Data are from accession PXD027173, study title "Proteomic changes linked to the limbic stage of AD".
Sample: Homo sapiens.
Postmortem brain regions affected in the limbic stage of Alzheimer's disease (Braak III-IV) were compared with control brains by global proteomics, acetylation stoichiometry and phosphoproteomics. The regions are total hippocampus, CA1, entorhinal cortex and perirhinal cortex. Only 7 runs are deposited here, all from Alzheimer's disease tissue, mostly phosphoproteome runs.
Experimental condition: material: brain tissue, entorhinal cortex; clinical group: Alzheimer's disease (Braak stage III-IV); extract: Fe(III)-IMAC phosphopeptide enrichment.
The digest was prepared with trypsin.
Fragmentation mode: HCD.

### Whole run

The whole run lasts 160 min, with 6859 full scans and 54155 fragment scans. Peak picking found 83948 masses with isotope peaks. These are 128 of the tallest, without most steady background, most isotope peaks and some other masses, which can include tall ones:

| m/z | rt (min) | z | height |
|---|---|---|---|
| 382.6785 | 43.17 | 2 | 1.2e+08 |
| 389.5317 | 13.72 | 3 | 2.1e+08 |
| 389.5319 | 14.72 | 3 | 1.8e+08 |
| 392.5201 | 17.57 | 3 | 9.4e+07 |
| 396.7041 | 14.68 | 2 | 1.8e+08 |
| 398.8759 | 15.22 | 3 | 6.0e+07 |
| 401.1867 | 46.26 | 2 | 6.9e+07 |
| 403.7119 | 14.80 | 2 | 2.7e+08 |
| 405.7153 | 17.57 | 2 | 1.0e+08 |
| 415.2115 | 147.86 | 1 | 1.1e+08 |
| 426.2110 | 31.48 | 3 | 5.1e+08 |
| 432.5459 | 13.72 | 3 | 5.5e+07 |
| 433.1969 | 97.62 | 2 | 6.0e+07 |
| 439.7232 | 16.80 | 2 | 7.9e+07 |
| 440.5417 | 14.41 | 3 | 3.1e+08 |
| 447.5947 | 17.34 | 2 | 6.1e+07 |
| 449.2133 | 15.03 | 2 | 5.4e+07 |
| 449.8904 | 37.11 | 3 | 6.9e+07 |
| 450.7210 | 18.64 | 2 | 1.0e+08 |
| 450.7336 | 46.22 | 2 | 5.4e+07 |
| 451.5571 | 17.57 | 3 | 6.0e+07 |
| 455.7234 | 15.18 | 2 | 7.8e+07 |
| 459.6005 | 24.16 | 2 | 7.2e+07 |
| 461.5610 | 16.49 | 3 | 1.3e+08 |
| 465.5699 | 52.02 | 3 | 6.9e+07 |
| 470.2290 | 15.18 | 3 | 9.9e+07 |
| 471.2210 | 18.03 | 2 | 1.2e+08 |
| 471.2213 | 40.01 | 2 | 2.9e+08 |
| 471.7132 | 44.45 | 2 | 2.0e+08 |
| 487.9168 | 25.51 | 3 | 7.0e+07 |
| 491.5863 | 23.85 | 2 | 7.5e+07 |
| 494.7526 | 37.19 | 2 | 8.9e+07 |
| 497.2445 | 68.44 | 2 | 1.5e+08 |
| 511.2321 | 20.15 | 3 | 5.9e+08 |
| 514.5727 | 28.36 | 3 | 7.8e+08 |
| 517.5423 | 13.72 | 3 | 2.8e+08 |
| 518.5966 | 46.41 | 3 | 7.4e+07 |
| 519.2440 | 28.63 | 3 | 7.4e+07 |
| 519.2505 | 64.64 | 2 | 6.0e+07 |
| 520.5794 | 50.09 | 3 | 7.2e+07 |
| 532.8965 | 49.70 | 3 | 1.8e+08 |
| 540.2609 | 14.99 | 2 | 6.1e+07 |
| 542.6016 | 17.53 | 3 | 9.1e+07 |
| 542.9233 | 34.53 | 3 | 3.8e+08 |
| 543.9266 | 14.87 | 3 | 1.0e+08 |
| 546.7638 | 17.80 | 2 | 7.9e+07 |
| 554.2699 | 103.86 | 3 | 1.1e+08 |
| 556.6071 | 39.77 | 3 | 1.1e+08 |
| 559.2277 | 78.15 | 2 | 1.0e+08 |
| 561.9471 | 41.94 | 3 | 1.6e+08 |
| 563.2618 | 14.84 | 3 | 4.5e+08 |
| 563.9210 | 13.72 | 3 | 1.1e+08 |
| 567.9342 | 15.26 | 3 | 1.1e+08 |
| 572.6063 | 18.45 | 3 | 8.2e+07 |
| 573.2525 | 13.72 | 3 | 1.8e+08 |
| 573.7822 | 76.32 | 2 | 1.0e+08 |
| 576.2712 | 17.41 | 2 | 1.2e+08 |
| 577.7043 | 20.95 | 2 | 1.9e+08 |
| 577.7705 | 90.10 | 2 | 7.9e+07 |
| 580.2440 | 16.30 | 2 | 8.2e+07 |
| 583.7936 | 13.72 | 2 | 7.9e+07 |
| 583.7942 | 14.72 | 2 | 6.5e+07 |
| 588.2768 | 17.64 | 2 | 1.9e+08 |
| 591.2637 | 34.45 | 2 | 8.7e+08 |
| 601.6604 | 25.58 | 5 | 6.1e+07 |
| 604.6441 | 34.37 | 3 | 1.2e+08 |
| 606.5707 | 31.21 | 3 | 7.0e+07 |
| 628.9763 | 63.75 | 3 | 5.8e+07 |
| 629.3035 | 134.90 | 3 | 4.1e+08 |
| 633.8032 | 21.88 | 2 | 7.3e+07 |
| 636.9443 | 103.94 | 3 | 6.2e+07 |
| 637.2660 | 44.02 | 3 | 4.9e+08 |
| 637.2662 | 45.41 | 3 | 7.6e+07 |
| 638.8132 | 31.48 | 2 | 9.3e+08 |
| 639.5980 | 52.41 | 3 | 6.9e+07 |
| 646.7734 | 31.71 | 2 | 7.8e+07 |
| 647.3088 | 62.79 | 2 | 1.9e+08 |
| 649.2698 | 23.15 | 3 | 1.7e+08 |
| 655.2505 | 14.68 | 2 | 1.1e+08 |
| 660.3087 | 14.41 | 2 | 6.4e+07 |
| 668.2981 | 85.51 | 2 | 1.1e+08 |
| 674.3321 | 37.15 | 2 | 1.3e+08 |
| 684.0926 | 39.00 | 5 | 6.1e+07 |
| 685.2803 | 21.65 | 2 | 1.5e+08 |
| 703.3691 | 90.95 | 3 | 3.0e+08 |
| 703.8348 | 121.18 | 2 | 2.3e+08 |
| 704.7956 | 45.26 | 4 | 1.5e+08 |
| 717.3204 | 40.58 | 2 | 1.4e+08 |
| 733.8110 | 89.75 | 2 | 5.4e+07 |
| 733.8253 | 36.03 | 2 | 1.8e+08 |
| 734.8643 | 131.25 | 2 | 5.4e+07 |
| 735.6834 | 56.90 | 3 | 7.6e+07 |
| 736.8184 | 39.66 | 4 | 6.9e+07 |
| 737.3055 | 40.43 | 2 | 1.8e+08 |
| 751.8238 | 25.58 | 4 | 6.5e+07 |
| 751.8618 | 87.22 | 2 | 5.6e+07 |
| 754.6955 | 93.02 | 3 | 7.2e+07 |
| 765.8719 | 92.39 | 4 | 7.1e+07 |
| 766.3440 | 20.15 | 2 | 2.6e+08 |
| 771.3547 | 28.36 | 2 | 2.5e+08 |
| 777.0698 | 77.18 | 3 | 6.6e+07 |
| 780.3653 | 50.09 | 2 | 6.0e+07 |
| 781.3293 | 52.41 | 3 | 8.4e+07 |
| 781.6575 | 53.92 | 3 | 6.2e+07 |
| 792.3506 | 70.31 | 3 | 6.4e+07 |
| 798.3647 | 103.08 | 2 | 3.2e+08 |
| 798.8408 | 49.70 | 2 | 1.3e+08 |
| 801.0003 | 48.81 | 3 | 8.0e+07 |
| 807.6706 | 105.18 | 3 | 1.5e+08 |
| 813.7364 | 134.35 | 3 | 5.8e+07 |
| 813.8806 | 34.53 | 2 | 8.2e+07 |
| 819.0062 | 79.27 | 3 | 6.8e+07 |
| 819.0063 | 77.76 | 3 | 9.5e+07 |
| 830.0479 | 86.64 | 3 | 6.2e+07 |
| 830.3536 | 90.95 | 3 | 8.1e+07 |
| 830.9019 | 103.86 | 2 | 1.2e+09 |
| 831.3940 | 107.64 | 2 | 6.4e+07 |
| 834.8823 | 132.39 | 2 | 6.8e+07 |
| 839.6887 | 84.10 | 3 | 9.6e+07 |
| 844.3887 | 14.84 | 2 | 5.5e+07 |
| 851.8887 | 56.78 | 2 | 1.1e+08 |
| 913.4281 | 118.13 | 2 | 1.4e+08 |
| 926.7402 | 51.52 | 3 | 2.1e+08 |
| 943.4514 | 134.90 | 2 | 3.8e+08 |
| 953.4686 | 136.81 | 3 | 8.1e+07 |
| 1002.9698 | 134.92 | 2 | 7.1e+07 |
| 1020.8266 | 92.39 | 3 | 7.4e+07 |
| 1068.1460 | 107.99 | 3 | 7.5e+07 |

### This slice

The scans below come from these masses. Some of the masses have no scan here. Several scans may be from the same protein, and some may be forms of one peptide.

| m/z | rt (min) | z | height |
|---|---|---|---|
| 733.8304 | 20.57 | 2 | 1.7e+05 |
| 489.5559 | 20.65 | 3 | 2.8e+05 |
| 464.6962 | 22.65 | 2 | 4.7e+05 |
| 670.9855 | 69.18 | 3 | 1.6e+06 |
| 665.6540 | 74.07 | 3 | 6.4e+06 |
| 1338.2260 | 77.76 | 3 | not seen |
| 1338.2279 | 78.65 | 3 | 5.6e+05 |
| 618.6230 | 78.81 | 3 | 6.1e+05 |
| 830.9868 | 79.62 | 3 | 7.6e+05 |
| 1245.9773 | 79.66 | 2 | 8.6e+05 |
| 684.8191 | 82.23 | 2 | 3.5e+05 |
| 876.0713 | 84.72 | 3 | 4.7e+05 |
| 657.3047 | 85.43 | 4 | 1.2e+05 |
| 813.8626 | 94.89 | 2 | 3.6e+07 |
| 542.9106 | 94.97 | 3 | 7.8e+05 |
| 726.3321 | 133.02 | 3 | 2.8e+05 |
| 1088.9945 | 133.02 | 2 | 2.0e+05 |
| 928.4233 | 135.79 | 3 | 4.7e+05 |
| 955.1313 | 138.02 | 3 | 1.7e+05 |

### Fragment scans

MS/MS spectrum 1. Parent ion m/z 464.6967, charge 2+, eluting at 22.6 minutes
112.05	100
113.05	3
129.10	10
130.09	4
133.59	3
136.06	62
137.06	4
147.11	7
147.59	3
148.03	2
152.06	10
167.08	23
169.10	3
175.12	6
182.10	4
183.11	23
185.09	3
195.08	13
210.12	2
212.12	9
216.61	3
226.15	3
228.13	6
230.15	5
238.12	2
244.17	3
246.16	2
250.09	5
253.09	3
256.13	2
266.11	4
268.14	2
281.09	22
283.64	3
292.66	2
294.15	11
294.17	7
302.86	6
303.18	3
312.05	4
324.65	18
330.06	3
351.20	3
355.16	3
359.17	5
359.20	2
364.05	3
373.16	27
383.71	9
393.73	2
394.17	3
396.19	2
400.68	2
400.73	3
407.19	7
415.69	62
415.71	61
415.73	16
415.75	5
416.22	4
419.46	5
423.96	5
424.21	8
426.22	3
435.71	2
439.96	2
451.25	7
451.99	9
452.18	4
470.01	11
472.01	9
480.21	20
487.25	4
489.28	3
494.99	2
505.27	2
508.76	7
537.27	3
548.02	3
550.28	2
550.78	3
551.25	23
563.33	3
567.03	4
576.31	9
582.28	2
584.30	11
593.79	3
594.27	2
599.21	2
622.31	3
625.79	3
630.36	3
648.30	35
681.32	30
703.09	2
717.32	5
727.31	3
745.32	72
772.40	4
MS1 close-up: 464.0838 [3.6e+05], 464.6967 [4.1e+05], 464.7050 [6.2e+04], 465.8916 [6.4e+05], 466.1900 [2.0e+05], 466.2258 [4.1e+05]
Fragment assignments:
147.11	y1 +K
294.15	y2 +M(+15.99)
480.21	y4 +GE
551.25	y5 +A
648.30	y6 +P
324.65	y6++
281.09	b2 +LS(+79.97)
129.10	y1-H2O
130.09	y1-NH3
230.15	y2-CH4SO
487.25	y5-CH4SO
584.30	y6-CH4SO
292.66	y6-CH4SO++
717.32	y7-H3PO4
359.17	y7-H3PO4++
183.11	b2-H3PO4
351.20	b4-H3PO4
537.27	b6-H3PO4
253.09	a2
415.71	p-H3PO4++
355.16	int(PAGE)
Likeliest peptide: LS(+79.97)PAGEM(+15.99)K
Confidence: 0.99

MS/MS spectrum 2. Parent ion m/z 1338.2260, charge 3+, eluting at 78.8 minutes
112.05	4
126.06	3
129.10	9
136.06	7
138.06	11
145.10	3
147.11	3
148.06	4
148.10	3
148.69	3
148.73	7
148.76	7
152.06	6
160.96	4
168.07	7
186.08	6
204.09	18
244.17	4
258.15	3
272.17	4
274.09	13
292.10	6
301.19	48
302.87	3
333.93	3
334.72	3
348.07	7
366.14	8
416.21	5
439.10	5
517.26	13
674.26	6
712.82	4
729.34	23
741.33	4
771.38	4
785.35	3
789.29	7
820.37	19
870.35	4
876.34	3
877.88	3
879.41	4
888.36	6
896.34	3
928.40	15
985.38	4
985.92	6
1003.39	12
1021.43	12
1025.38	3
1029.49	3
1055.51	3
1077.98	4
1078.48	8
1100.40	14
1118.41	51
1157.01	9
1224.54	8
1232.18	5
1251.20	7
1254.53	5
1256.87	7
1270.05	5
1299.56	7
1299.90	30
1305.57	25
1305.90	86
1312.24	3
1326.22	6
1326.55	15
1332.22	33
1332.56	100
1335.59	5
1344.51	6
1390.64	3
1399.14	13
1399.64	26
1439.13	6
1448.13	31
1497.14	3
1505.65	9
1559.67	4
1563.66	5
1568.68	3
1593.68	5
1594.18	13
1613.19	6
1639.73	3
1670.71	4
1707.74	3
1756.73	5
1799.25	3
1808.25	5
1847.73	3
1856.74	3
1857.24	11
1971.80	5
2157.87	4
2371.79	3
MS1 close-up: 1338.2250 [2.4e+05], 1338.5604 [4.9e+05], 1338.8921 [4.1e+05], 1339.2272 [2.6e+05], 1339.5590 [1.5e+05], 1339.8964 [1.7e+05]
Fragment assignments:
147.11	y1 +K
244.17	y2 +P
301.19	y3 +G
416.21	y4 +N(+0.98)
517.26	y5 +T
729.34	y7 +PD
1254.53	y11
712.82	y13++ +GL
741.33	y14++ +G
1568.68	y15 +S
1639.73	y16 +A
820.37	y16++
877.88	y17++ +D
928.40	y18++ +T
985.92	y19++ +D
1021.43	y20++ +A
1077.98	y21++ +L
1157.01	y23++ +SA
1448.13	y28++
1505.65	y29++ +D
1256.87	y36+++
674.26	b6
789.29	b7 +D
888.36	b8 +V
1003.39	b9 +D
1118.41	b10 +D
1344.51	b12 +PE
1971.80	b18
2157.87	b20 +AD
1856.74	b35++
129.10	y1-H2O
771.38	y16-H3PO4++
879.41	y18-H3PO4++
1399.14	y28-H3PO4++
1439.13	y28-H2O++
1497.14	y29-NH3++
870.35	b8-H2O
985.38	b9-H2O
1100.40	b10-H2O
1593.68	b31-H3PO4++
1847.73	b35-H2O++
1305.57	p-H3PO4+++
1332.22	p-H2O+++
1332.56	p-NH3+++
258.15	int(EK)
1078.48	y21++ M+1
1305.90	p-H3PO4+++ M+1
1399.64	y28-H3PO4++ M+1
1594.18	b31-H3PO4++ M+1
1857.24	b35++ M+1
Likeliest peptide: EDEKGDDVDDPENQNSALADTDASGGLT(+79.97)KESPDTN(+0.98)GPK
Confidence: 0.90

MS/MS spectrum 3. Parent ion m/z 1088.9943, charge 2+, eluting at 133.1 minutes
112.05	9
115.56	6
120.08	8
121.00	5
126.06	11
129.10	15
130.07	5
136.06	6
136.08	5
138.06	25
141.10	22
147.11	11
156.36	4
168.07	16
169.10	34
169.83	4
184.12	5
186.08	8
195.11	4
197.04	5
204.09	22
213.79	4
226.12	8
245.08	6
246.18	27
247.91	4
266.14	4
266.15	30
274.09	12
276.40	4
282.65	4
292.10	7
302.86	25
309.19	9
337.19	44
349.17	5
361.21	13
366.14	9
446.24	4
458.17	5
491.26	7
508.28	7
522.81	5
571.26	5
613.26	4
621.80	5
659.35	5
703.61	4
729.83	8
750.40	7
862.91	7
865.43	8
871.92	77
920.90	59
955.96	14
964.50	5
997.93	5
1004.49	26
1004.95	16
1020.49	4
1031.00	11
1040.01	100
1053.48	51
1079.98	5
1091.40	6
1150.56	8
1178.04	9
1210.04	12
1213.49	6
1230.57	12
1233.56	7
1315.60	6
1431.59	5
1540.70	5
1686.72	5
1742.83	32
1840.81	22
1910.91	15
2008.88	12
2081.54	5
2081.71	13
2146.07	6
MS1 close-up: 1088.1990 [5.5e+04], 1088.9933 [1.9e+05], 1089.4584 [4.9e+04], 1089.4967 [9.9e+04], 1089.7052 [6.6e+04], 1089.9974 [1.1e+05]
Fragment assignments:
147.11	y1 +K
246.18	y2 +V
361.21	y3 +D
508.28	y4 +F
750.40	y6 +EL
865.43	y7 +D
964.50	y8 +V
1150.56	y10 +GE
1431.59	y13 +GGS(+79.97)
1686.72	y16 +PAS
1840.81	y18 +PG
920.90	y18++
2008.88	y20 +PA
1004.95	y20++
1053.48	y21++ +P
169.10	b2 +AP
266.15	b3 +P
337.19	b4 +A
491.26	b6 +PG
659.35	b8 +PA
1213.49	b14
129.10	y1-H2O
1742.83	y18-H3PO4
871.92	y18-H3PO4++
1910.91	y20-H3PO4
955.96	y20-H3PO4++
1004.49	y21-H3PO4++
141.10	a2
309.19	a4
1040.01	p-H3PO4++
1079.98	p-H2O++
195.11	int(PP)
226.12	int(APG)
245.08	int(DE)
120.08	immonium F
Likeliest peptide: APPAPGPASGGS(+79.97)GEVDELFDVK
Confidence: 0.80
Other possibilities: APPAPGPAS(+79.97)GGSGEVDELFDVK - 0.20

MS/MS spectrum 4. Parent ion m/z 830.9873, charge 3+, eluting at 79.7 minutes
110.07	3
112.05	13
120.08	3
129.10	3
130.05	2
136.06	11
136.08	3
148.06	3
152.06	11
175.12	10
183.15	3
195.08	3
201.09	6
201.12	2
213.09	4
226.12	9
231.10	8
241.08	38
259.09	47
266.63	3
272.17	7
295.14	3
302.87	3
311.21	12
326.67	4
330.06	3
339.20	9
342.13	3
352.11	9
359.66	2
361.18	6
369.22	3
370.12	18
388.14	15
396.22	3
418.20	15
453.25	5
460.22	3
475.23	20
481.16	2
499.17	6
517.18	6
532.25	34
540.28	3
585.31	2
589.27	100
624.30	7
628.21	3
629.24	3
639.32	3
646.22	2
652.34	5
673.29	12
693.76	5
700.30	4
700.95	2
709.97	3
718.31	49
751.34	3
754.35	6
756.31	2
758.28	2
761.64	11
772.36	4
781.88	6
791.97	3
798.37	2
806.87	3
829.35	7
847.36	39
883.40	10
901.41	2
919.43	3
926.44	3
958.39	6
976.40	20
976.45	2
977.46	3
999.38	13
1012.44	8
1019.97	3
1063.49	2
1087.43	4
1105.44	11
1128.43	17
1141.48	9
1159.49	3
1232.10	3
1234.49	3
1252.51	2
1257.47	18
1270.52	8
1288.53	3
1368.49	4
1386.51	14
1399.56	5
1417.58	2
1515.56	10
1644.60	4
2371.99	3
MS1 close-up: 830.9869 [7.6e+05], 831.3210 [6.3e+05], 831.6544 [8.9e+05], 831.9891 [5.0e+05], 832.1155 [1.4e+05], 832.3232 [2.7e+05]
Fragment assignments:
175.12	y1 +R
361.18	y3 +GE
418.20	y4 +G
475.23	y5 +G
532.25	y6 +G
266.63	y6++
589.27	y7 +G
295.14	y7++
718.31	y8 +E
359.66	y8++
847.36	y9 +E
976.40	y10 +E
1105.44	y11 +E
1234.49	y12 +E
226.12	b3 +AGP
339.20	b4 +L
396.22	b5 +G
453.25	b6 +G
540.28	b7 +S
999.38	b10 +S(+79.97)YE
1128.43	b11 +E
1257.47	b12 +E
1386.51	b13 +E
1515.56	b14 +E
1644.60	b15 +E
700.30	y8-H2O
829.35	y9-H2O
958.39	y10-H2O
1087.43	y11-H2O
772.36	b9-H3PO4
901.41	b10-H3PO4
1159.49	b12-H3PO4
1288.53	b13-H3PO4
1368.49	b13-H2O
1417.58	b14-H3PO4
311.21	a4
231.10	int(EE-CO)
241.08	int(EE-H2O)
259.09	int(EE)
370.12	int(EEE-H2O)
388.14	int(EEE)
517.18	int(EEEE)
136.08	immonium Y
Likeliest peptide: AGPLGGSS(+79.97)YEEEEEEEEGGGGGER
Confidence: 0.95

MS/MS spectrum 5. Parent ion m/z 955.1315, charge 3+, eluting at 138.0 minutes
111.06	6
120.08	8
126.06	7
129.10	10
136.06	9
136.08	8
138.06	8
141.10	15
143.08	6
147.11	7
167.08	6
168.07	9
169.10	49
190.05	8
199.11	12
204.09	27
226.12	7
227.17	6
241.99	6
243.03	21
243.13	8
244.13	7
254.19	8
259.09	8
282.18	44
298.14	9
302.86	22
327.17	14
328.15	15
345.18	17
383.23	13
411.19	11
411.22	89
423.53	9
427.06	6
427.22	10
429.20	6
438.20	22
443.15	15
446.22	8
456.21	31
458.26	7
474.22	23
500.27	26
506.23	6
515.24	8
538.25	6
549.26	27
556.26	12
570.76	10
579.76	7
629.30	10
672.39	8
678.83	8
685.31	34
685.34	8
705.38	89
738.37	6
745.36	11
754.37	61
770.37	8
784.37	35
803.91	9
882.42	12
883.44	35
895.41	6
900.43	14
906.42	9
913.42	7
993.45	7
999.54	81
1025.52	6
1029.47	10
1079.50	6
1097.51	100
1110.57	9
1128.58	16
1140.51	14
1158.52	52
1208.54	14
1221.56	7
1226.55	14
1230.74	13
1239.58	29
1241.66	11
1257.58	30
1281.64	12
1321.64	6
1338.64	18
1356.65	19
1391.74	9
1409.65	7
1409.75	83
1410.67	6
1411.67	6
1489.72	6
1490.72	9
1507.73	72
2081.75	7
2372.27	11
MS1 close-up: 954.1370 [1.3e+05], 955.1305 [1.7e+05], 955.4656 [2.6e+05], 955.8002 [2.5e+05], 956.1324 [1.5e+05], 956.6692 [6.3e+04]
Fragment assignments:
147.11	y1 +K
443.15	y3 +S(+79.97)E
770.37	y6 +TLL
1097.51	y9 +PTE
549.26	y9++
1226.55	y10 +E
1410.67	y12 +AL
1507.73	y13 +P
754.37	y13++
803.91	y14++ +V
143.08	b2 +AA
244.13	b3 +T
345.18	b4 +T
474.22	b5 +E
900.43	b9
1029.47	b10 +E
1158.52	b11 +E
1257.58	b12 +V
1356.65	b13 +V
129.10	y1-H2O
458.26	y4-H3PO4
672.39	y6-H3PO4
999.54	y9-H3PO4
1079.50	y9-H2O
500.27	y9-H3PO4++
1128.58	y10-H3PO4
1208.54	y10-H2O
1241.66	y11-H3PO4
1321.64	y11-H2O
1409.75	y13-H3PO4
1489.72	y13-H2O
705.38	y13-H3PO4++
745.36	y13-H2O++
226.12	b3-H2O
327.17	b4-H2O
456.21	b5-H2O
882.42	b9-H2O
1140.51	b11-H2O
1239.58	b12-H2O
1338.64	b13-H2O
446.22	a5
141.10	int(PA-CO)
169.10	int(PA)
199.11	int(PT)
227.17	int(LL)
243.13	int(LE)
259.09	int(EE)
282.18	int(PAL)
328.15	int(TEP)
411.22	int(PALE)
427.22	int(PTEV)
429.20	int(TTEP)
556.26	int(PTEVE)
685.31	int(PTEVEE)
1411.67	y12 M+1
1490.72	y13-H2O M+1
Likeliest peptide: AATTEPTEVEEVVPALEPTETLLS(+79.97)EK
Confidence: 0.98

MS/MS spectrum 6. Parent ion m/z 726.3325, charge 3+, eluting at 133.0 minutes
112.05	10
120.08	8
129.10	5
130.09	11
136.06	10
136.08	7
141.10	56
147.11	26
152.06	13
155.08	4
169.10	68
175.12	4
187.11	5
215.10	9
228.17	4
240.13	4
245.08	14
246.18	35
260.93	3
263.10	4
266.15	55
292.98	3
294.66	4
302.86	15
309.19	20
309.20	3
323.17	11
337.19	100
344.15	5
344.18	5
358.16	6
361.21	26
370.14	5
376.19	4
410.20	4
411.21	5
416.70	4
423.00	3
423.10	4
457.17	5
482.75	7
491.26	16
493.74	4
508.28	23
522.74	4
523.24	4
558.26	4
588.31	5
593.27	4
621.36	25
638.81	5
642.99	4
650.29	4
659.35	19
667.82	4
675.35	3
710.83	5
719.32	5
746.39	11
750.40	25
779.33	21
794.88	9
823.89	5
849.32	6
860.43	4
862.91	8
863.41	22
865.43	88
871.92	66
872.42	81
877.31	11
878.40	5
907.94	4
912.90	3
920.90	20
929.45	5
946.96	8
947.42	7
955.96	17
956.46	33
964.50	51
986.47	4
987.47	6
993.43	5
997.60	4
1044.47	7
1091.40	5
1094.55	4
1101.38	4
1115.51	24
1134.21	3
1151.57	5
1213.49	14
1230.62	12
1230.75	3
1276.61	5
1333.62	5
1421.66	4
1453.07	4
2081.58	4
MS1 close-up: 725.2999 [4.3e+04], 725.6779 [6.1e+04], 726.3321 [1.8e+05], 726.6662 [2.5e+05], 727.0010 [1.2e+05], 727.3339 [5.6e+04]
Fragment assignments:
147.11	y1 +K
246.18	y2 +V
361.21	y3 +D
508.28	y4 +F
621.36	y5 +L
750.40	y6 +E
865.43	y7 +D
964.50	y8 +V
482.75	y8++
920.90	y18++
169.10	b2 +AP
266.15	b3 +P
337.19	b4 +A
491.26	b6 +PG
588.31	b7 +P
659.35	b8 +A
746.39	b9 +S
860.43	b11 +GG
1213.49	b14 +S(+79.97)GE
129.10	y1-H2O
130.09	y1-NH3
228.17	y2-H2O
344.18	y3-NH3
1276.61	y12-H3PO4
638.81	y12-H3PO4++
1333.62	y13-H3PO4
710.83	y14-H3PO4++
794.88	y16-H3PO4++
871.92	y18-H3PO4++
947.42	y19-H2O++
955.96	y20-H3PO4++
1044.47	y21-H2O++
929.45	b12-H3PO4
986.47	b13-H3PO4
1115.51	b14-H3PO4
141.10	a2
309.19	a4
155.08	int(PG)
187.11	int(VD-CO)
215.10	int(VD)
245.08	int(DE)
263.10	int(FD)
323.17	int(PAPG)
344.15	int(EVD)
358.16	int(DEL)
376.19	int(LFD)
410.20	int(PGPAS)
120.08	immonium F
872.42	y18-H3PO4++ M+1
956.46	y20-H3PO4++ M+1
Likeliest peptide: APPAPGPASGGS(+79.97)GEVDELFDVK
Confidence: 0.99

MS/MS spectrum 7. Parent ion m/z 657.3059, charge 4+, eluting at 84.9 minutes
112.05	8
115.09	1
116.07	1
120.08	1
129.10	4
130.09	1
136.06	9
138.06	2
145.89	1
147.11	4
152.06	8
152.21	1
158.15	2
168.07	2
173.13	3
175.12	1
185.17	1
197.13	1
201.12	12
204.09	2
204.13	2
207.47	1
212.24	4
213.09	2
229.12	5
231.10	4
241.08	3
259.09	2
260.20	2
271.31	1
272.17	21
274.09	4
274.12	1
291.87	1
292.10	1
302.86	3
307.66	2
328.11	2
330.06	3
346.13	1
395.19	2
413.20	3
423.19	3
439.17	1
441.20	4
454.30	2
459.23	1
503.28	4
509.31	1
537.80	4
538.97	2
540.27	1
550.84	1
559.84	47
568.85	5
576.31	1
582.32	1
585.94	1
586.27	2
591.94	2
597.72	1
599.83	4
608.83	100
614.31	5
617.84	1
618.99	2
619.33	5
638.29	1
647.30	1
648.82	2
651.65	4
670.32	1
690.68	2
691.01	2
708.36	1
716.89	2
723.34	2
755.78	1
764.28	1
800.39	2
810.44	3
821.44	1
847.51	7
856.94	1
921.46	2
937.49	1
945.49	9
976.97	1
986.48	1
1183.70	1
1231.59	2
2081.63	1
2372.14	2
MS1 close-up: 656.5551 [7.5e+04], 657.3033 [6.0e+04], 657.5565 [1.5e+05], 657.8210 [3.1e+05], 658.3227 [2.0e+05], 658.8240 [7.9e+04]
Fragment assignments:
147.11	y1 +K
204.13	y2 +G
614.31	y6
307.66	y6++
810.44	y8 +PV
647.30	y17+++
723.34	y19+++ +VE
259.09	b2 +EE
346.13	b3 +S
129.10	y1-H2O
130.09	y1-NH3
708.36	y13-H2O++
716.89	y14-H3PO4++
800.39	y15-H3PO4++
856.94	y16-H3PO4++
921.46	y17-H3PO4++
241.08	b2-H2O
328.11	b3-H2O
441.20	b4-H2O
540.27	b5-H2O
231.10	a2
Likeliest peptide: EESLVEELS(+79.97)PAS(+79.97)EKKPVPPSEGK
Confidence: 0.90

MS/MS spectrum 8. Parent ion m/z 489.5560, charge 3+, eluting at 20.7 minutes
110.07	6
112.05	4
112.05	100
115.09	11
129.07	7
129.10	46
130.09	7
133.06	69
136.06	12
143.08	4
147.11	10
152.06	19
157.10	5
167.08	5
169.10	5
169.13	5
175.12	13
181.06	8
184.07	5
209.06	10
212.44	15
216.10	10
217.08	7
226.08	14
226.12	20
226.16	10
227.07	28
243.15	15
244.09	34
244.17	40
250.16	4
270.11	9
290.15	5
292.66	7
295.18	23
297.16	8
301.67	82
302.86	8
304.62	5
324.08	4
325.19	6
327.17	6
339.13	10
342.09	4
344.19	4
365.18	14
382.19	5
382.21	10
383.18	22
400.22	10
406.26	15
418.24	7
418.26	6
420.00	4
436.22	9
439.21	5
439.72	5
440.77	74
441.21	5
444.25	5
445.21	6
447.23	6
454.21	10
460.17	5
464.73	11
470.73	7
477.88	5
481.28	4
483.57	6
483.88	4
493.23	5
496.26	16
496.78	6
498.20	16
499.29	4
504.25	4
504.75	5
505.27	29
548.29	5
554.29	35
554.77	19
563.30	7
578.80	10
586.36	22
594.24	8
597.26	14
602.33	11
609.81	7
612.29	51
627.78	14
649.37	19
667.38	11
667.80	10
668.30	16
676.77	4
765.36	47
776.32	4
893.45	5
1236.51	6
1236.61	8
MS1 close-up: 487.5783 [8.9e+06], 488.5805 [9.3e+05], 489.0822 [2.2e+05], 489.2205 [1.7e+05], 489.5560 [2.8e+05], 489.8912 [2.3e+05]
Fragment assignments:
147.11	y1 +K
244.17	y2 +P
498.20	y4 +SS(+79.97)
597.26	y5 +V
668.30	y6 +A
765.36	y7 +P
383.18	y7++
893.45	y8 +K
447.23	y8++
504.25	y9++ +N
554.77	y10++ +T
612.29	y11++ +D
244.09	b2 +DQ
460.17	b4 +DT
129.10	y1-H2O
130.09	y1-NH3
226.16	y2-H2O
157.10	y3-H3PO4++
400.22	y4-H3PO4
499.29	y5-H3PO4
667.38	y7-H3PO4
563.30	y11-H3PO4++
667.80	y12-NH3++
226.08	b2-H2O
227.07	b2-NH3
342.09	b3-NH3
216.10	a2
483.88	p-NH3+++
344.19	int(TNK)
504.75	y9++ M+1
Likeliest peptide: DQDTNKPAVSS(+79.97)PK
Confidence: 0.90
Other possibilities: DQDTNKPAVS(+79.97)SPK - 0.05

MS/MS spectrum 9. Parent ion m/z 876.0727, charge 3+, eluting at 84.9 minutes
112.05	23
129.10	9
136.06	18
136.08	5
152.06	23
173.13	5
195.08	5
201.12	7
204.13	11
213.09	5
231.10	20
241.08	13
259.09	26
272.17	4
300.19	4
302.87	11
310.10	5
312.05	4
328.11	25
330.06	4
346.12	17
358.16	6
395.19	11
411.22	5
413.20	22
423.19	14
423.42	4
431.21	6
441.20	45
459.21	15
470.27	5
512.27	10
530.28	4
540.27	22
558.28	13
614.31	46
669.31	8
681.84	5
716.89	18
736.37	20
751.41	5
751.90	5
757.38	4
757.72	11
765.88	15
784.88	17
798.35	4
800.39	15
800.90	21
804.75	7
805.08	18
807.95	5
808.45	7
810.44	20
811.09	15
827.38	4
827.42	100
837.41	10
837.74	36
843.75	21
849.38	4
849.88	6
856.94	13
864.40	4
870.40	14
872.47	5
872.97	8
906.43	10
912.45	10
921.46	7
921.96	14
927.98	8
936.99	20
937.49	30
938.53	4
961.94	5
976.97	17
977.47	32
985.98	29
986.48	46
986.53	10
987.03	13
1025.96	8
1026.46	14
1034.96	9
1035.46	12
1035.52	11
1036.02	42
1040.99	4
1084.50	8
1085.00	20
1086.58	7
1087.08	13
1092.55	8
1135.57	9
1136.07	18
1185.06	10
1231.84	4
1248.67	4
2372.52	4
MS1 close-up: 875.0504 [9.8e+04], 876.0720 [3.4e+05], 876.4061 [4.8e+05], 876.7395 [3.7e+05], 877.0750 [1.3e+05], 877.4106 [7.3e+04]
Same neutral mass as scan 7, at another charge and at about the same time. Shared peaks include that scan's b2, b3, y2, y6 and y8.
Fragment assignments:
204.13	y2 +GK
614.31	y6
810.44	y8 +PV
938.53	y9 +K
681.84	y12++ +S(+79.97)EK
765.88	y14++ +PA
849.38	y15++ +S(+79.97)
1034.96	y18++ +EEL
1084.50	y19++ +V
259.09	b2 +EE
346.12	b3 +S
459.21	b4 +L
558.28	b5 +V
129.10	y1-H2O
716.89	y14-H3PO4++
800.39	y15-H3PO4++
856.94	y16-H3PO4++
921.46	y17-H3PO4++
961.94	y17-NH3++
985.98	y18-H3PO4++
1025.96	y18-H2O++
1026.46	y18-NH3++
1135.57	y21-H3PO4++
241.08	b2-H2O
328.11	b3-H2O
441.20	b4-H2O
540.27	b5-H2O
669.31	b6-H2O
798.35	b7-H2O
231.10	a2
431.21	a4
530.28	a5
870.40	p-NH3+++
300.19	int(SLV)
358.16	int(VEE)
800.90	y15-H3PO4++ M+1
849.88	y15++ M+1
921.96	y17-H3PO4++ M+1
986.48	y18-H3PO4++ M+1
1035.46	y18++ M+1
1085.00	y19++ M+1
1136.07	y21-H3PO4++ M+1
Likeliest peptide: EESLVEELS(+79.97)PAS(+79.97)EKKPVPPSEGK
Confidence: 0.99

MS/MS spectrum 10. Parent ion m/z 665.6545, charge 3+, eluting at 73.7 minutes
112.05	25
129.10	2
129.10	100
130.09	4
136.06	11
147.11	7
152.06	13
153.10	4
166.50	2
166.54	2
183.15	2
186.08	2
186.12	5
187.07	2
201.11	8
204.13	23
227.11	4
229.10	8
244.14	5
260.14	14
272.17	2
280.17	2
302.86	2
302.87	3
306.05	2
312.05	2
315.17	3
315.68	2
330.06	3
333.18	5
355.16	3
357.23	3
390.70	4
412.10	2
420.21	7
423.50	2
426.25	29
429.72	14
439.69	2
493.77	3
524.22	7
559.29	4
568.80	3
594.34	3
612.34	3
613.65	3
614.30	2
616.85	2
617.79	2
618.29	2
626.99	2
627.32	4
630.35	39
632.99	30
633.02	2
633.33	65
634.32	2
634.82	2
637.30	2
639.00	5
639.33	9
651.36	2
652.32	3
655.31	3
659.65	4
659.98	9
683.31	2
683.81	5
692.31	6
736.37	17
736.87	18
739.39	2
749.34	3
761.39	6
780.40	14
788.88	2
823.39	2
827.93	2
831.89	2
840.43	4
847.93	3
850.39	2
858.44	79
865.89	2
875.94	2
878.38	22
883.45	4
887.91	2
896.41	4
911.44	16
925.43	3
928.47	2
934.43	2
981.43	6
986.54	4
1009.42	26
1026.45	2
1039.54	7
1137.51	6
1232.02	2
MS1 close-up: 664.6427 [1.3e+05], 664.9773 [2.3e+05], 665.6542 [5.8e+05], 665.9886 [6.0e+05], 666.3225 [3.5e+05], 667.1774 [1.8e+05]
Fragment assignments:
147.11	y1 +K
204.13	y2 +G
333.18	y3 +E
420.21	y4 +S
630.35	y6 +PL
315.68	y6++
761.39	y7 +M
858.44	y8 +P
429.72	y8++
986.54	y9 +K
493.77	y9++
559.29	y10++ +M
652.32	y12++ +GE
736.37	y14++ +PA
244.14	b2 +SR
357.23	b3 +L
524.22	b4 +S(+79.97)
692.31	b6 +PA
749.34	b7 +G
878.38	b8 +E
439.69	b8++
1009.42	b9 +M
1137.51	b10 +K
617.79	b11++ +P
683.31	b12++ +M
831.89	b15++ +PLS
896.41	b16++ +E
129.10	y1-H2O
130.09	y1-NH3
186.12	y2-H2O
315.17	y3-H2O
612.34	y6-H2O
840.43	y8-H2O
227.11	b2-NH3
426.25	b4-H3PO4
594.34	b6-H3PO4
651.36	b7-H3PO4
780.40	b8-H3PO4
390.70	b8-H3PO4++
911.44	b9-H3PO4
1039.54	b10-H3PO4
568.80	b11-H3PO4++
634.32	b12-H3PO4++
739.39	b14-H3PO4++
875.94	b17-H3PO4++
850.39	a8
981.43	a9
632.99	p-H3PO4+++
659.65	p-H2O+++
659.98	p-NH3+++
187.07	int(GE)
201.11	int(PM-CO)
229.10	int(PM)
260.14	int(MK)
355.16	int(PAGE)
614.30	int(PAGEMK)
655.31	int(PMPLSE)
618.29	b11++ M+1
633.33	p-H3PO4+++ M+1
634.82	b12-H3PO4++ M+1
736.87	y14++ M+1
Likeliest peptide: SRLS(+79.97)PAGEMKPMPLSEGK
Confidence: 0.99

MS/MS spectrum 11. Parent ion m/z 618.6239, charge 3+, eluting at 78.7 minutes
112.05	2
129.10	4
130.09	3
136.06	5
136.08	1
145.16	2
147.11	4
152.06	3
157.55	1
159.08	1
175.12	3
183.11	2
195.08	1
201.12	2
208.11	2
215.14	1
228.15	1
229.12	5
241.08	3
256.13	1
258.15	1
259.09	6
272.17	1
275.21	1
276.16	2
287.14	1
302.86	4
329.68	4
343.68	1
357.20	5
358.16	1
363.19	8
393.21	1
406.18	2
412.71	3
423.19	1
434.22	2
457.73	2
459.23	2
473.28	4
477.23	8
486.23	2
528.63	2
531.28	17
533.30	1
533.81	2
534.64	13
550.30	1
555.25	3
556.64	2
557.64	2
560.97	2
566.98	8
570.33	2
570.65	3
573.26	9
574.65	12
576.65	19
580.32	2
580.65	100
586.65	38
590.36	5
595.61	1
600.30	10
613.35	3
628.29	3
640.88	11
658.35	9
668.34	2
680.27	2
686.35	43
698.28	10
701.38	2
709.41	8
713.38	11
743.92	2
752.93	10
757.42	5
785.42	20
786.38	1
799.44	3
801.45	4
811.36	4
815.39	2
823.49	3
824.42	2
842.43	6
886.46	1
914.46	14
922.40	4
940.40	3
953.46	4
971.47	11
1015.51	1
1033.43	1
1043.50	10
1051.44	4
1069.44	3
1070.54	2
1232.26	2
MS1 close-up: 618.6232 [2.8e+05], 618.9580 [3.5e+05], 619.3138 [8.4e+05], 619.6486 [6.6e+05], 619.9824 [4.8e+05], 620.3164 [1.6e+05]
Fragment assignments:
147.11	y1 +K
276.16	y2 +E
363.19	y3 +S
434.22	y4 +A
531.28	y5 +P
698.28	y6 +S(+79.97)
811.36	y7 +L
406.18	y7++
940.40	y8 +E
1069.44	y9 +E
228.15	b2 +AR
486.23	b4 +EE
573.26	b5 +S
287.14	b5++
686.35	b6 +L
343.68	b6++
785.42	b7 +V
393.21	b7++
914.46	b8 +E
457.73	b8++
1043.50	b9 +E
129.10	y1-H2O
130.09	y1-NH3
258.15	y2-H2O
600.30	y6-H3PO4
680.27	y6-H2O
713.38	y7-H3PO4
357.20	y7-H3PO4++
842.43	y8-H3PO4
922.40	y8-H2O
971.47	y9-H3PO4
1051.44	y9-H2O
1070.54	y10-H3PO4
555.25	b5-H2O
668.34	b6-H2O
658.35	a6
757.42	a7
886.46	a8
1015.51	a9
256.13	int(PAS)
358.16	int(VEE)
Likeliest peptide: AREESLVEELS(+79.97)PASEK
Confidence: 0.99

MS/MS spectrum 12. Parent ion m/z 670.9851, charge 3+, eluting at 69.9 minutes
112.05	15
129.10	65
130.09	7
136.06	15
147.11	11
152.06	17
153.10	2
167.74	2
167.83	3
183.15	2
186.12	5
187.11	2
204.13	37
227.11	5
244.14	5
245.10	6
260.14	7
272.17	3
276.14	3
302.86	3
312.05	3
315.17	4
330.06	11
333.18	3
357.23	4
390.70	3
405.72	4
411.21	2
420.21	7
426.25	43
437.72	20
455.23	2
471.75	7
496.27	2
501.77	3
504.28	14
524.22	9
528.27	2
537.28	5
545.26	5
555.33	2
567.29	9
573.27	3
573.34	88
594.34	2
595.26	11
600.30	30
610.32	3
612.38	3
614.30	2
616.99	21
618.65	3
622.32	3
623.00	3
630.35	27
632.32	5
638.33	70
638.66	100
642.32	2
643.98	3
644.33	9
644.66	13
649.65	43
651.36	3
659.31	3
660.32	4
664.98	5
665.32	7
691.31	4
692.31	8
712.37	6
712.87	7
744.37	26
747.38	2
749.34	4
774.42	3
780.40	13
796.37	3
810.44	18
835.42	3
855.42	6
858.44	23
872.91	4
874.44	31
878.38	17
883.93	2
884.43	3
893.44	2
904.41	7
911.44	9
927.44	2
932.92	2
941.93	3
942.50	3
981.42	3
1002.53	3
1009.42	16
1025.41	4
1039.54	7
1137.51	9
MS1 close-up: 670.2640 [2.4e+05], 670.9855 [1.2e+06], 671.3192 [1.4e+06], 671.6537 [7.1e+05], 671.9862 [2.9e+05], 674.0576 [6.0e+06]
Against scan 10, this peptide measures about 15.99 Da heavier. Recurring here: that scan's b8, b9, b10, y1, y2, y3, y4 and y6. Moved by the same mass, divided by the ion's charge: that scan's b12++ to 691.31, b16++ to 904.41, y8 to 874.44, y8++ to 437.72, y9 to 1002.53.
Fragment assignments:
147.11	y1 +K
204.13	y2 +G
333.18	y3 +E
420.21	y4 +S
630.35	y6 +PL
874.44	y8 +PM(+15.99)
437.72	y8++
1002.53	y9 +K
501.77	y9++
567.29	y10++ +M
660.32	y12++ +GE
744.37	y14++ +PA
244.14	b2 +SR
357.23	b3 +L
524.22	b4 +S(+79.97)
692.31	b6 +PA
749.34	b7 +G
878.38	b8 +E
1009.42	b9 +M
1137.51	b10 +K
691.31	b12++ +PM(+15.99)
796.37	b14++ +PL
904.41	b16++ +SE
932.92	b17++ +G
129.10	y1-H2O
130.09	y1-NH3
186.12	y2-H2O
187.11	y2-NH3
315.17	y3-H2O
810.44	y8-CH4SO
405.72	y8-CH4SO++
712.37	y14-CH4SO++
835.42	y16-H3PO4++
227.11	b2-NH3
426.25	b4-H3PO4
594.34	b6-H3PO4
651.36	b7-H3PO4
780.40	b8-H3PO4
390.70	b8-H3PO4++
911.44	b9-H3PO4
1039.54	b10-H3PO4
642.32	b12-H3PO4++
747.38	b14-H3PO4++
855.42	b16-H3PO4++
883.93	b17-H3PO4++
981.42	a9
638.33	p-H3PO4+++
649.65	p-CH4SO+++
664.98	p-H2O+++
665.32	p-NH3+++
245.10	int(PM(+15.99))
260.14	int(MK)
455.23	int(PM(+15.99)PL)
614.30	int(PAGEMK)
638.66	p-H3PO4+++ M+1
712.87	y14-CH4SO++ M+1
884.43	b17-H3PO4++ M+1
Likeliest peptide: SRLS(+79.97)PAGEMKPM(+15.99)PLSEGK
Confidence: 0.99

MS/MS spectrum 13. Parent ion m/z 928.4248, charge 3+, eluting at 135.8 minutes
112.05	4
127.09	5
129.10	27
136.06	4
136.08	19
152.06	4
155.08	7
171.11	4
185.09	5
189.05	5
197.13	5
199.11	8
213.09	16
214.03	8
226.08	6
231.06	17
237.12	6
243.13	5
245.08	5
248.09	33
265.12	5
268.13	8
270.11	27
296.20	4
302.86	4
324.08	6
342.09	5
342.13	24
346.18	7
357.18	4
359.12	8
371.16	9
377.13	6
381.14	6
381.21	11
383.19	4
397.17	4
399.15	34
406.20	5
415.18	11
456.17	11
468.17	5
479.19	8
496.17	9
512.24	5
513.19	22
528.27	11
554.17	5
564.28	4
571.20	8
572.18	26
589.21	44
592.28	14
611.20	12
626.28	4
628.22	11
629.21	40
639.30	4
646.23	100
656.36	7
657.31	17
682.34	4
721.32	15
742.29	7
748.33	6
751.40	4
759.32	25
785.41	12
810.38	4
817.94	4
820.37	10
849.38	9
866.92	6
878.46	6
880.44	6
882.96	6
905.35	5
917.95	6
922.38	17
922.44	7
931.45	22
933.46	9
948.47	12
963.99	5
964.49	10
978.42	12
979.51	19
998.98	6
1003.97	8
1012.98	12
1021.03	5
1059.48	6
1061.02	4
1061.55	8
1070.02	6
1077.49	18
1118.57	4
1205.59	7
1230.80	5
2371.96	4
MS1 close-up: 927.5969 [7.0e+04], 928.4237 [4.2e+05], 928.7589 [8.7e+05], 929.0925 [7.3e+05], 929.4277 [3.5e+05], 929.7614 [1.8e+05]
Fragment assignments:
248.09	y2 +ND
377.13	y3 +E
589.21	y5 +PD
646.23	y6 +G
759.32	y7 +L
922.38	y8 +Y
199.11	b2 +TP
479.19	b4 +S(+79.97)L
592.28	b5 +L
721.32	b6 +E
849.38	b7 +Q
978.42	b8 +E
1077.49	b9 +V
1205.59	b10 +K
810.38	b14++
866.92	b15++ +L
931.45	b16++ +E
1012.98	b17++ +Y
231.06	y2-NH3
359.12	y3-H2O
571.20	y5-H2O
572.18	y5-NH3
628.22	y6-H2O
629.21	y6-NH3
742.29	y7-NH3
905.35	y8-NH3
268.13	b3-H3PO4
381.21	b4-H3PO4
751.40	b7-H3PO4
880.44	b8-H3PO4
979.51	b9-H3PO4
1059.48	b9-H2O
817.94	b15-H3PO4++
922.44	b16-H2O++
963.99	b17-H3PO4++
1003.97	b17-H2O++
1061.02	b18-NH3++
171.11	a2
564.28	a5
127.09	int(GP-CO)
155.08	int(GP)
185.09	int(PS)
213.09	int(PD)
243.13	int(LE)
245.08	int(DE)
270.11	int(GPD)
342.13	int(PDE)
357.18	int(QEV)
383.19	int(LGPD)
399.15	int(GPDE)
406.20	int(LEY)
415.18	int(PSTE)
456.17	int(PDEN)
528.27	int(PSTEL)
657.31	int(PSTELE)
748.33	int(PS(+79.97)LLEQ)
136.08	immonium Y
964.49	b17-H3PO4++ M+1
Likeliest peptide: TPS(+79.97)LLEQEVKPSTELEYLGPDEND
Confidence: 0.80
Other possibilities: T(+79.97)PSLLEQEVKPSTELEYLGPDEND - 0.20

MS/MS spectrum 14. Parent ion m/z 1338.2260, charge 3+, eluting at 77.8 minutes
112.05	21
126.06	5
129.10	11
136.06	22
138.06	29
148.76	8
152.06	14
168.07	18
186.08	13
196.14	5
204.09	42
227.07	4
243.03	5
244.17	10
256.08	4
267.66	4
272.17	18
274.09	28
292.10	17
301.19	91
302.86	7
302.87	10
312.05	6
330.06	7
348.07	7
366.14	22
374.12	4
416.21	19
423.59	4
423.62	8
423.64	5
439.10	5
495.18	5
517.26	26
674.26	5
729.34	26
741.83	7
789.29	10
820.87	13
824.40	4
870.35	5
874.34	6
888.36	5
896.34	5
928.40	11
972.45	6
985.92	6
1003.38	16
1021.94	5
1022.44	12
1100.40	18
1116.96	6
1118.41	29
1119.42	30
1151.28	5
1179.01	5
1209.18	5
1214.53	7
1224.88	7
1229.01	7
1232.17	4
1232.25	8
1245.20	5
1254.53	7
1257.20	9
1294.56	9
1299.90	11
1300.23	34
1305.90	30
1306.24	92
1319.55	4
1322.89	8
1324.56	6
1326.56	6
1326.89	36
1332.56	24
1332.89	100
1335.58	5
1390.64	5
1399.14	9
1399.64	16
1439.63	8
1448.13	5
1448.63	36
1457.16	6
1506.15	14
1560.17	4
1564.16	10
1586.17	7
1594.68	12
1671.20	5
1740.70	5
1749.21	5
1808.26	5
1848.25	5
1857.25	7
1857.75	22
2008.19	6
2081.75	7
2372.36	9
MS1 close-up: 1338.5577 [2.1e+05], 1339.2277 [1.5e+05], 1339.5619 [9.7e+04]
Same precursor as scan 2. A modification may sit on another residue here, which would move the fragments between the two sites. The peaks in common include that scan's b9, b10, y2, y3, y4, y5, y7 and y28++.
Fragment assignments:
244.17	y2 +PK
301.19	y3 +G
416.21	y4 +N(+0.98)
517.26	y5 +T
729.34	y7 +PD
1448.13	y28++
374.12	b3 +EDE
674.26	b6 +KGD
789.29	b7 +D
888.36	b8 +V
1003.38	b9 +D
1118.41	b10 +D
1119.42	b20++
129.10	y1-H2O
972.45	y20-H2O++
1326.56	y26-NH3++
1399.14	y28-H3PO4++
1439.63	y28-NH3++
227.07	b2-H2O
870.35	b8-H2O
1100.40	b10-H2O
1332.56	p-NH3+++
1332.89	p-NH3+++ M+1
1399.64	y28-H3PO4++ M+1
Likeliest peptide: EDEKGDDVDDPENQNS(+79.97)ALADTDASGGLTKESPDTN(+0.98)GPK
Confidence: 0.90

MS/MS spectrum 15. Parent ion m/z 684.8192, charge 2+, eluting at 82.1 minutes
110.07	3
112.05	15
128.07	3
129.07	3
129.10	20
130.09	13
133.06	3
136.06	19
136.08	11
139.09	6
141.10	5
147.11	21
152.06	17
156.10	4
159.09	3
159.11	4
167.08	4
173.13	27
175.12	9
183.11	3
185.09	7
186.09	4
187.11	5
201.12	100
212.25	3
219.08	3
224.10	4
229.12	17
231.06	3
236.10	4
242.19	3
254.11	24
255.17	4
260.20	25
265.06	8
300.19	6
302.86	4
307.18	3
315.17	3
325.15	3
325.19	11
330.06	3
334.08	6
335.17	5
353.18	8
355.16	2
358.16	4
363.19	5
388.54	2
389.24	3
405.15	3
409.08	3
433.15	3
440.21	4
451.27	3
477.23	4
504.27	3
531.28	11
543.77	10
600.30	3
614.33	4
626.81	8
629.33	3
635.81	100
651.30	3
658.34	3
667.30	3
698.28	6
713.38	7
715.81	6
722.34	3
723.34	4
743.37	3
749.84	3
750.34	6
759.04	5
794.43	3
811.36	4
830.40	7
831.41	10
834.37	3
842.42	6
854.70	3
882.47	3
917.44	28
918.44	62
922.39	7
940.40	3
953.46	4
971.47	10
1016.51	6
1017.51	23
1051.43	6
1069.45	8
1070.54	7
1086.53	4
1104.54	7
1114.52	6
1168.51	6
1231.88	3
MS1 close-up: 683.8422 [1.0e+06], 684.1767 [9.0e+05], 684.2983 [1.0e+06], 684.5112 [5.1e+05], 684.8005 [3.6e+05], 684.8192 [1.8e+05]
Against scan 11, this peptide measures about 485.23 Da lighter. Recurring here: scan 11's y1, y3, y5, y6, y7, y8 and y9. Moved by the same mass: scan 11's b6 to 201.12 (b2 here), b7 to 300.19 (b3 here).
Fragment assignments:
147.11	y1 +K
363.19	y3 +SE
531.28	y5 +PA
698.28	y6 +S(+79.97)
811.36	y7 +L
940.40	y8 +E
1069.45	y9 +E
1168.51	y10 +V
201.12	b2 +SL
300.19	b3 +V
129.10	y1-H2O
130.09	y1-NH3
600.30	y6-H3PO4
713.38	y7-H3PO4
842.42	y8-H3PO4
922.39	y8-H2O
971.47	y9-H3PO4
1051.43	y9-H2O
1070.54	y10-H3PO4
183.11	b2-H2O
173.13	a2
358.16	int(VEE)
Likeliest peptide: SLVEELS(+79.97)PASEK
Confidence: 0.99

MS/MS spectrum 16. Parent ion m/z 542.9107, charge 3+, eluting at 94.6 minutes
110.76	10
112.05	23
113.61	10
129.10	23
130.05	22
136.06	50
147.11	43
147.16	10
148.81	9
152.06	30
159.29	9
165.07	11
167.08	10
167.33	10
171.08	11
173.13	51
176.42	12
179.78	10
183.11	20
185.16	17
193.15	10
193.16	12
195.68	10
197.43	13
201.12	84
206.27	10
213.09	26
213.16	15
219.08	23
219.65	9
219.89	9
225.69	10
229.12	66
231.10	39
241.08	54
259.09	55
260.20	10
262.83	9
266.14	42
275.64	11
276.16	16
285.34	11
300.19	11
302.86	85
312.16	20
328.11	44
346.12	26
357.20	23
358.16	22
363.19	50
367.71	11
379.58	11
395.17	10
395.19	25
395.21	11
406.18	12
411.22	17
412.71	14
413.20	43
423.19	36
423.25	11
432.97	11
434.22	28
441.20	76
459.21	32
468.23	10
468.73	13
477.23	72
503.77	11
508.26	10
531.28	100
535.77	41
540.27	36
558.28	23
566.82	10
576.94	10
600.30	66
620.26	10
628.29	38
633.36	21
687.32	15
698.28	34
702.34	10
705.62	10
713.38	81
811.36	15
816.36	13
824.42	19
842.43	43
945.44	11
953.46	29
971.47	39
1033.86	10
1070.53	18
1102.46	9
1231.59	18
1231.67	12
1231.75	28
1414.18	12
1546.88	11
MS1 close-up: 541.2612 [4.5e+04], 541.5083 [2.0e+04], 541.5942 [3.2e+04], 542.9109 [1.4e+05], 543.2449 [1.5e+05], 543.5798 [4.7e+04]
Against scan 11, the neutral mass is about 227.14 Da lighter. The peaks in common include that scan's y1, y2, y3, y4, y5, y6, y7 and y7++. Moved by the same mass: that scan's b4 to 259.09 (b2 here), b5 to 346.12 (b3 here), b6 to 459.21 (b4 here), b7 to 558.28 (b5 here), b8 to 687.32 (b6 here).
Fragment assignments:
147.11	y1 +K
276.16	y2 +E
363.19	y3 +S
434.22	y4 +A
531.28	y5 +P
266.14	y5++
698.28	y6 +S(+79.97)
811.36	y7 +L
406.18	y7++
259.09	b2 +EE
346.12	b3 +S
459.21	b4 +L
558.28	b5 +V
687.32	b6 +E
816.36	b7 +E
129.10	y1-H2O
600.30	y6-H3PO4
713.38	y7-H3PO4
357.20	y7-H3PO4++
842.43	y8-H3PO4
971.47	y9-H3PO4
1070.53	y10-H3PO4
535.77	y10-H3PO4++
241.08	b2-H2O
328.11	b3-H2O
441.20	b4-H2O
540.27	b5-H2O
231.10	a2
173.13	int(SL-CO)
183.11	int(SL-H2O)
185.16	int(LV-CO)
201.12	int(SL)
213.16	int(LV)
229.12	int(VE)
300.19	int(SLV)
358.16	int(VEE)
Likeliest peptide: EESLVEELS(+79.97)PASEK
Confidence: 0.99

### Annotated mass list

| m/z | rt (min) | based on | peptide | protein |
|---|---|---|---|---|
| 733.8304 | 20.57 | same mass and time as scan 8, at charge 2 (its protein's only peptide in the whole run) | DQDTNKPAVSS(+79.97)PK (site uncertain) | MTUS2 (rests on one peptide) |
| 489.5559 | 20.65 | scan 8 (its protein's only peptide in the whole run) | DQDTNKPAVSS(+79.97)PK (site uncertain) | MTUS2 (rests on one peptide) |
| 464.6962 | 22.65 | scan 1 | LS(+79.97)PAGEM(+15.99)K | BCL2L13 |
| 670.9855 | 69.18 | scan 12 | SRLS(+79.97)PAGEMKPM(+15.99)PLSEGK | BCL2L13 |
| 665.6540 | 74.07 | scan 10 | SRLS(+79.97)PAGEMKPMPLSEGK | BCL2L13 |
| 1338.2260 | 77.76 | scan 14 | EDEKGDDVDDPENQNS(+79.97)ALADTDASGGLTKESPDTN(+0.98)GPK | AKAP12 |
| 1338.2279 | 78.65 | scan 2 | EDEKGDDVDDPENQNSALADTDASGGLT(+79.97)KESPDTN(+0.98)GPK | AKAP12 |
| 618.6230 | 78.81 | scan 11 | AREESLVEELS(+79.97)PASEK | BCL2L13 |
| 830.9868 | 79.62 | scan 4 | AGPLGGSS(+79.97)YEEEEEEEEGGGGGER | NECTIN1 |
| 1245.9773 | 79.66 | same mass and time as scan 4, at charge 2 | AGPLGGSS(+79.97)YEEEEEEEEGGGGGER | NECTIN1 |
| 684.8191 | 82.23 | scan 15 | SLVEELS(+79.97)PASEK | BCL2L13 |
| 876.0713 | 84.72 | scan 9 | EESLVEELS(+79.97)PAS(+79.97)EKKPVPPSEGK | BCL2L13 |
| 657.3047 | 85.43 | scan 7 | EESLVEELS(+79.97)PAS(+79.97)EKKPVPPSEGK | BCL2L13 |
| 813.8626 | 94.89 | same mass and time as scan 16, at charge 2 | EESLVEELS(+79.97)PASEK | BCL2L13 |
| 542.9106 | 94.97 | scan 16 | EESLVEELS(+79.97)PASEK | BCL2L13 |
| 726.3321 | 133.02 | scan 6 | APPAPGPASGGS(+79.97)GEVDELFDVK | COPE |
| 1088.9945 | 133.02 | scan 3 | APPAPGPASGGS(+79.97)GEVDELFDVK (site uncertain) | COPE |
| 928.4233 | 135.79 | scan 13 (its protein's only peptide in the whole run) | TPS(+79.97)LLEQEVKPSTELEYLGPDEND (site uncertain) | SLC2A4 (rests on one peptide) |
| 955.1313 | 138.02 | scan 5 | AATTEPTEVEEVVPALEPTETLLS(+79.97)EK | BCL2L13 |

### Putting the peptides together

- Scans 1, 5, 7, 9, 10, 11, 12, 15 and 16: 7 peptides of Bcl-2-like protein 13 (BCL2L13, Q9BXK5). These scans cover residues 387-412 and 416-458 of its 485 residues.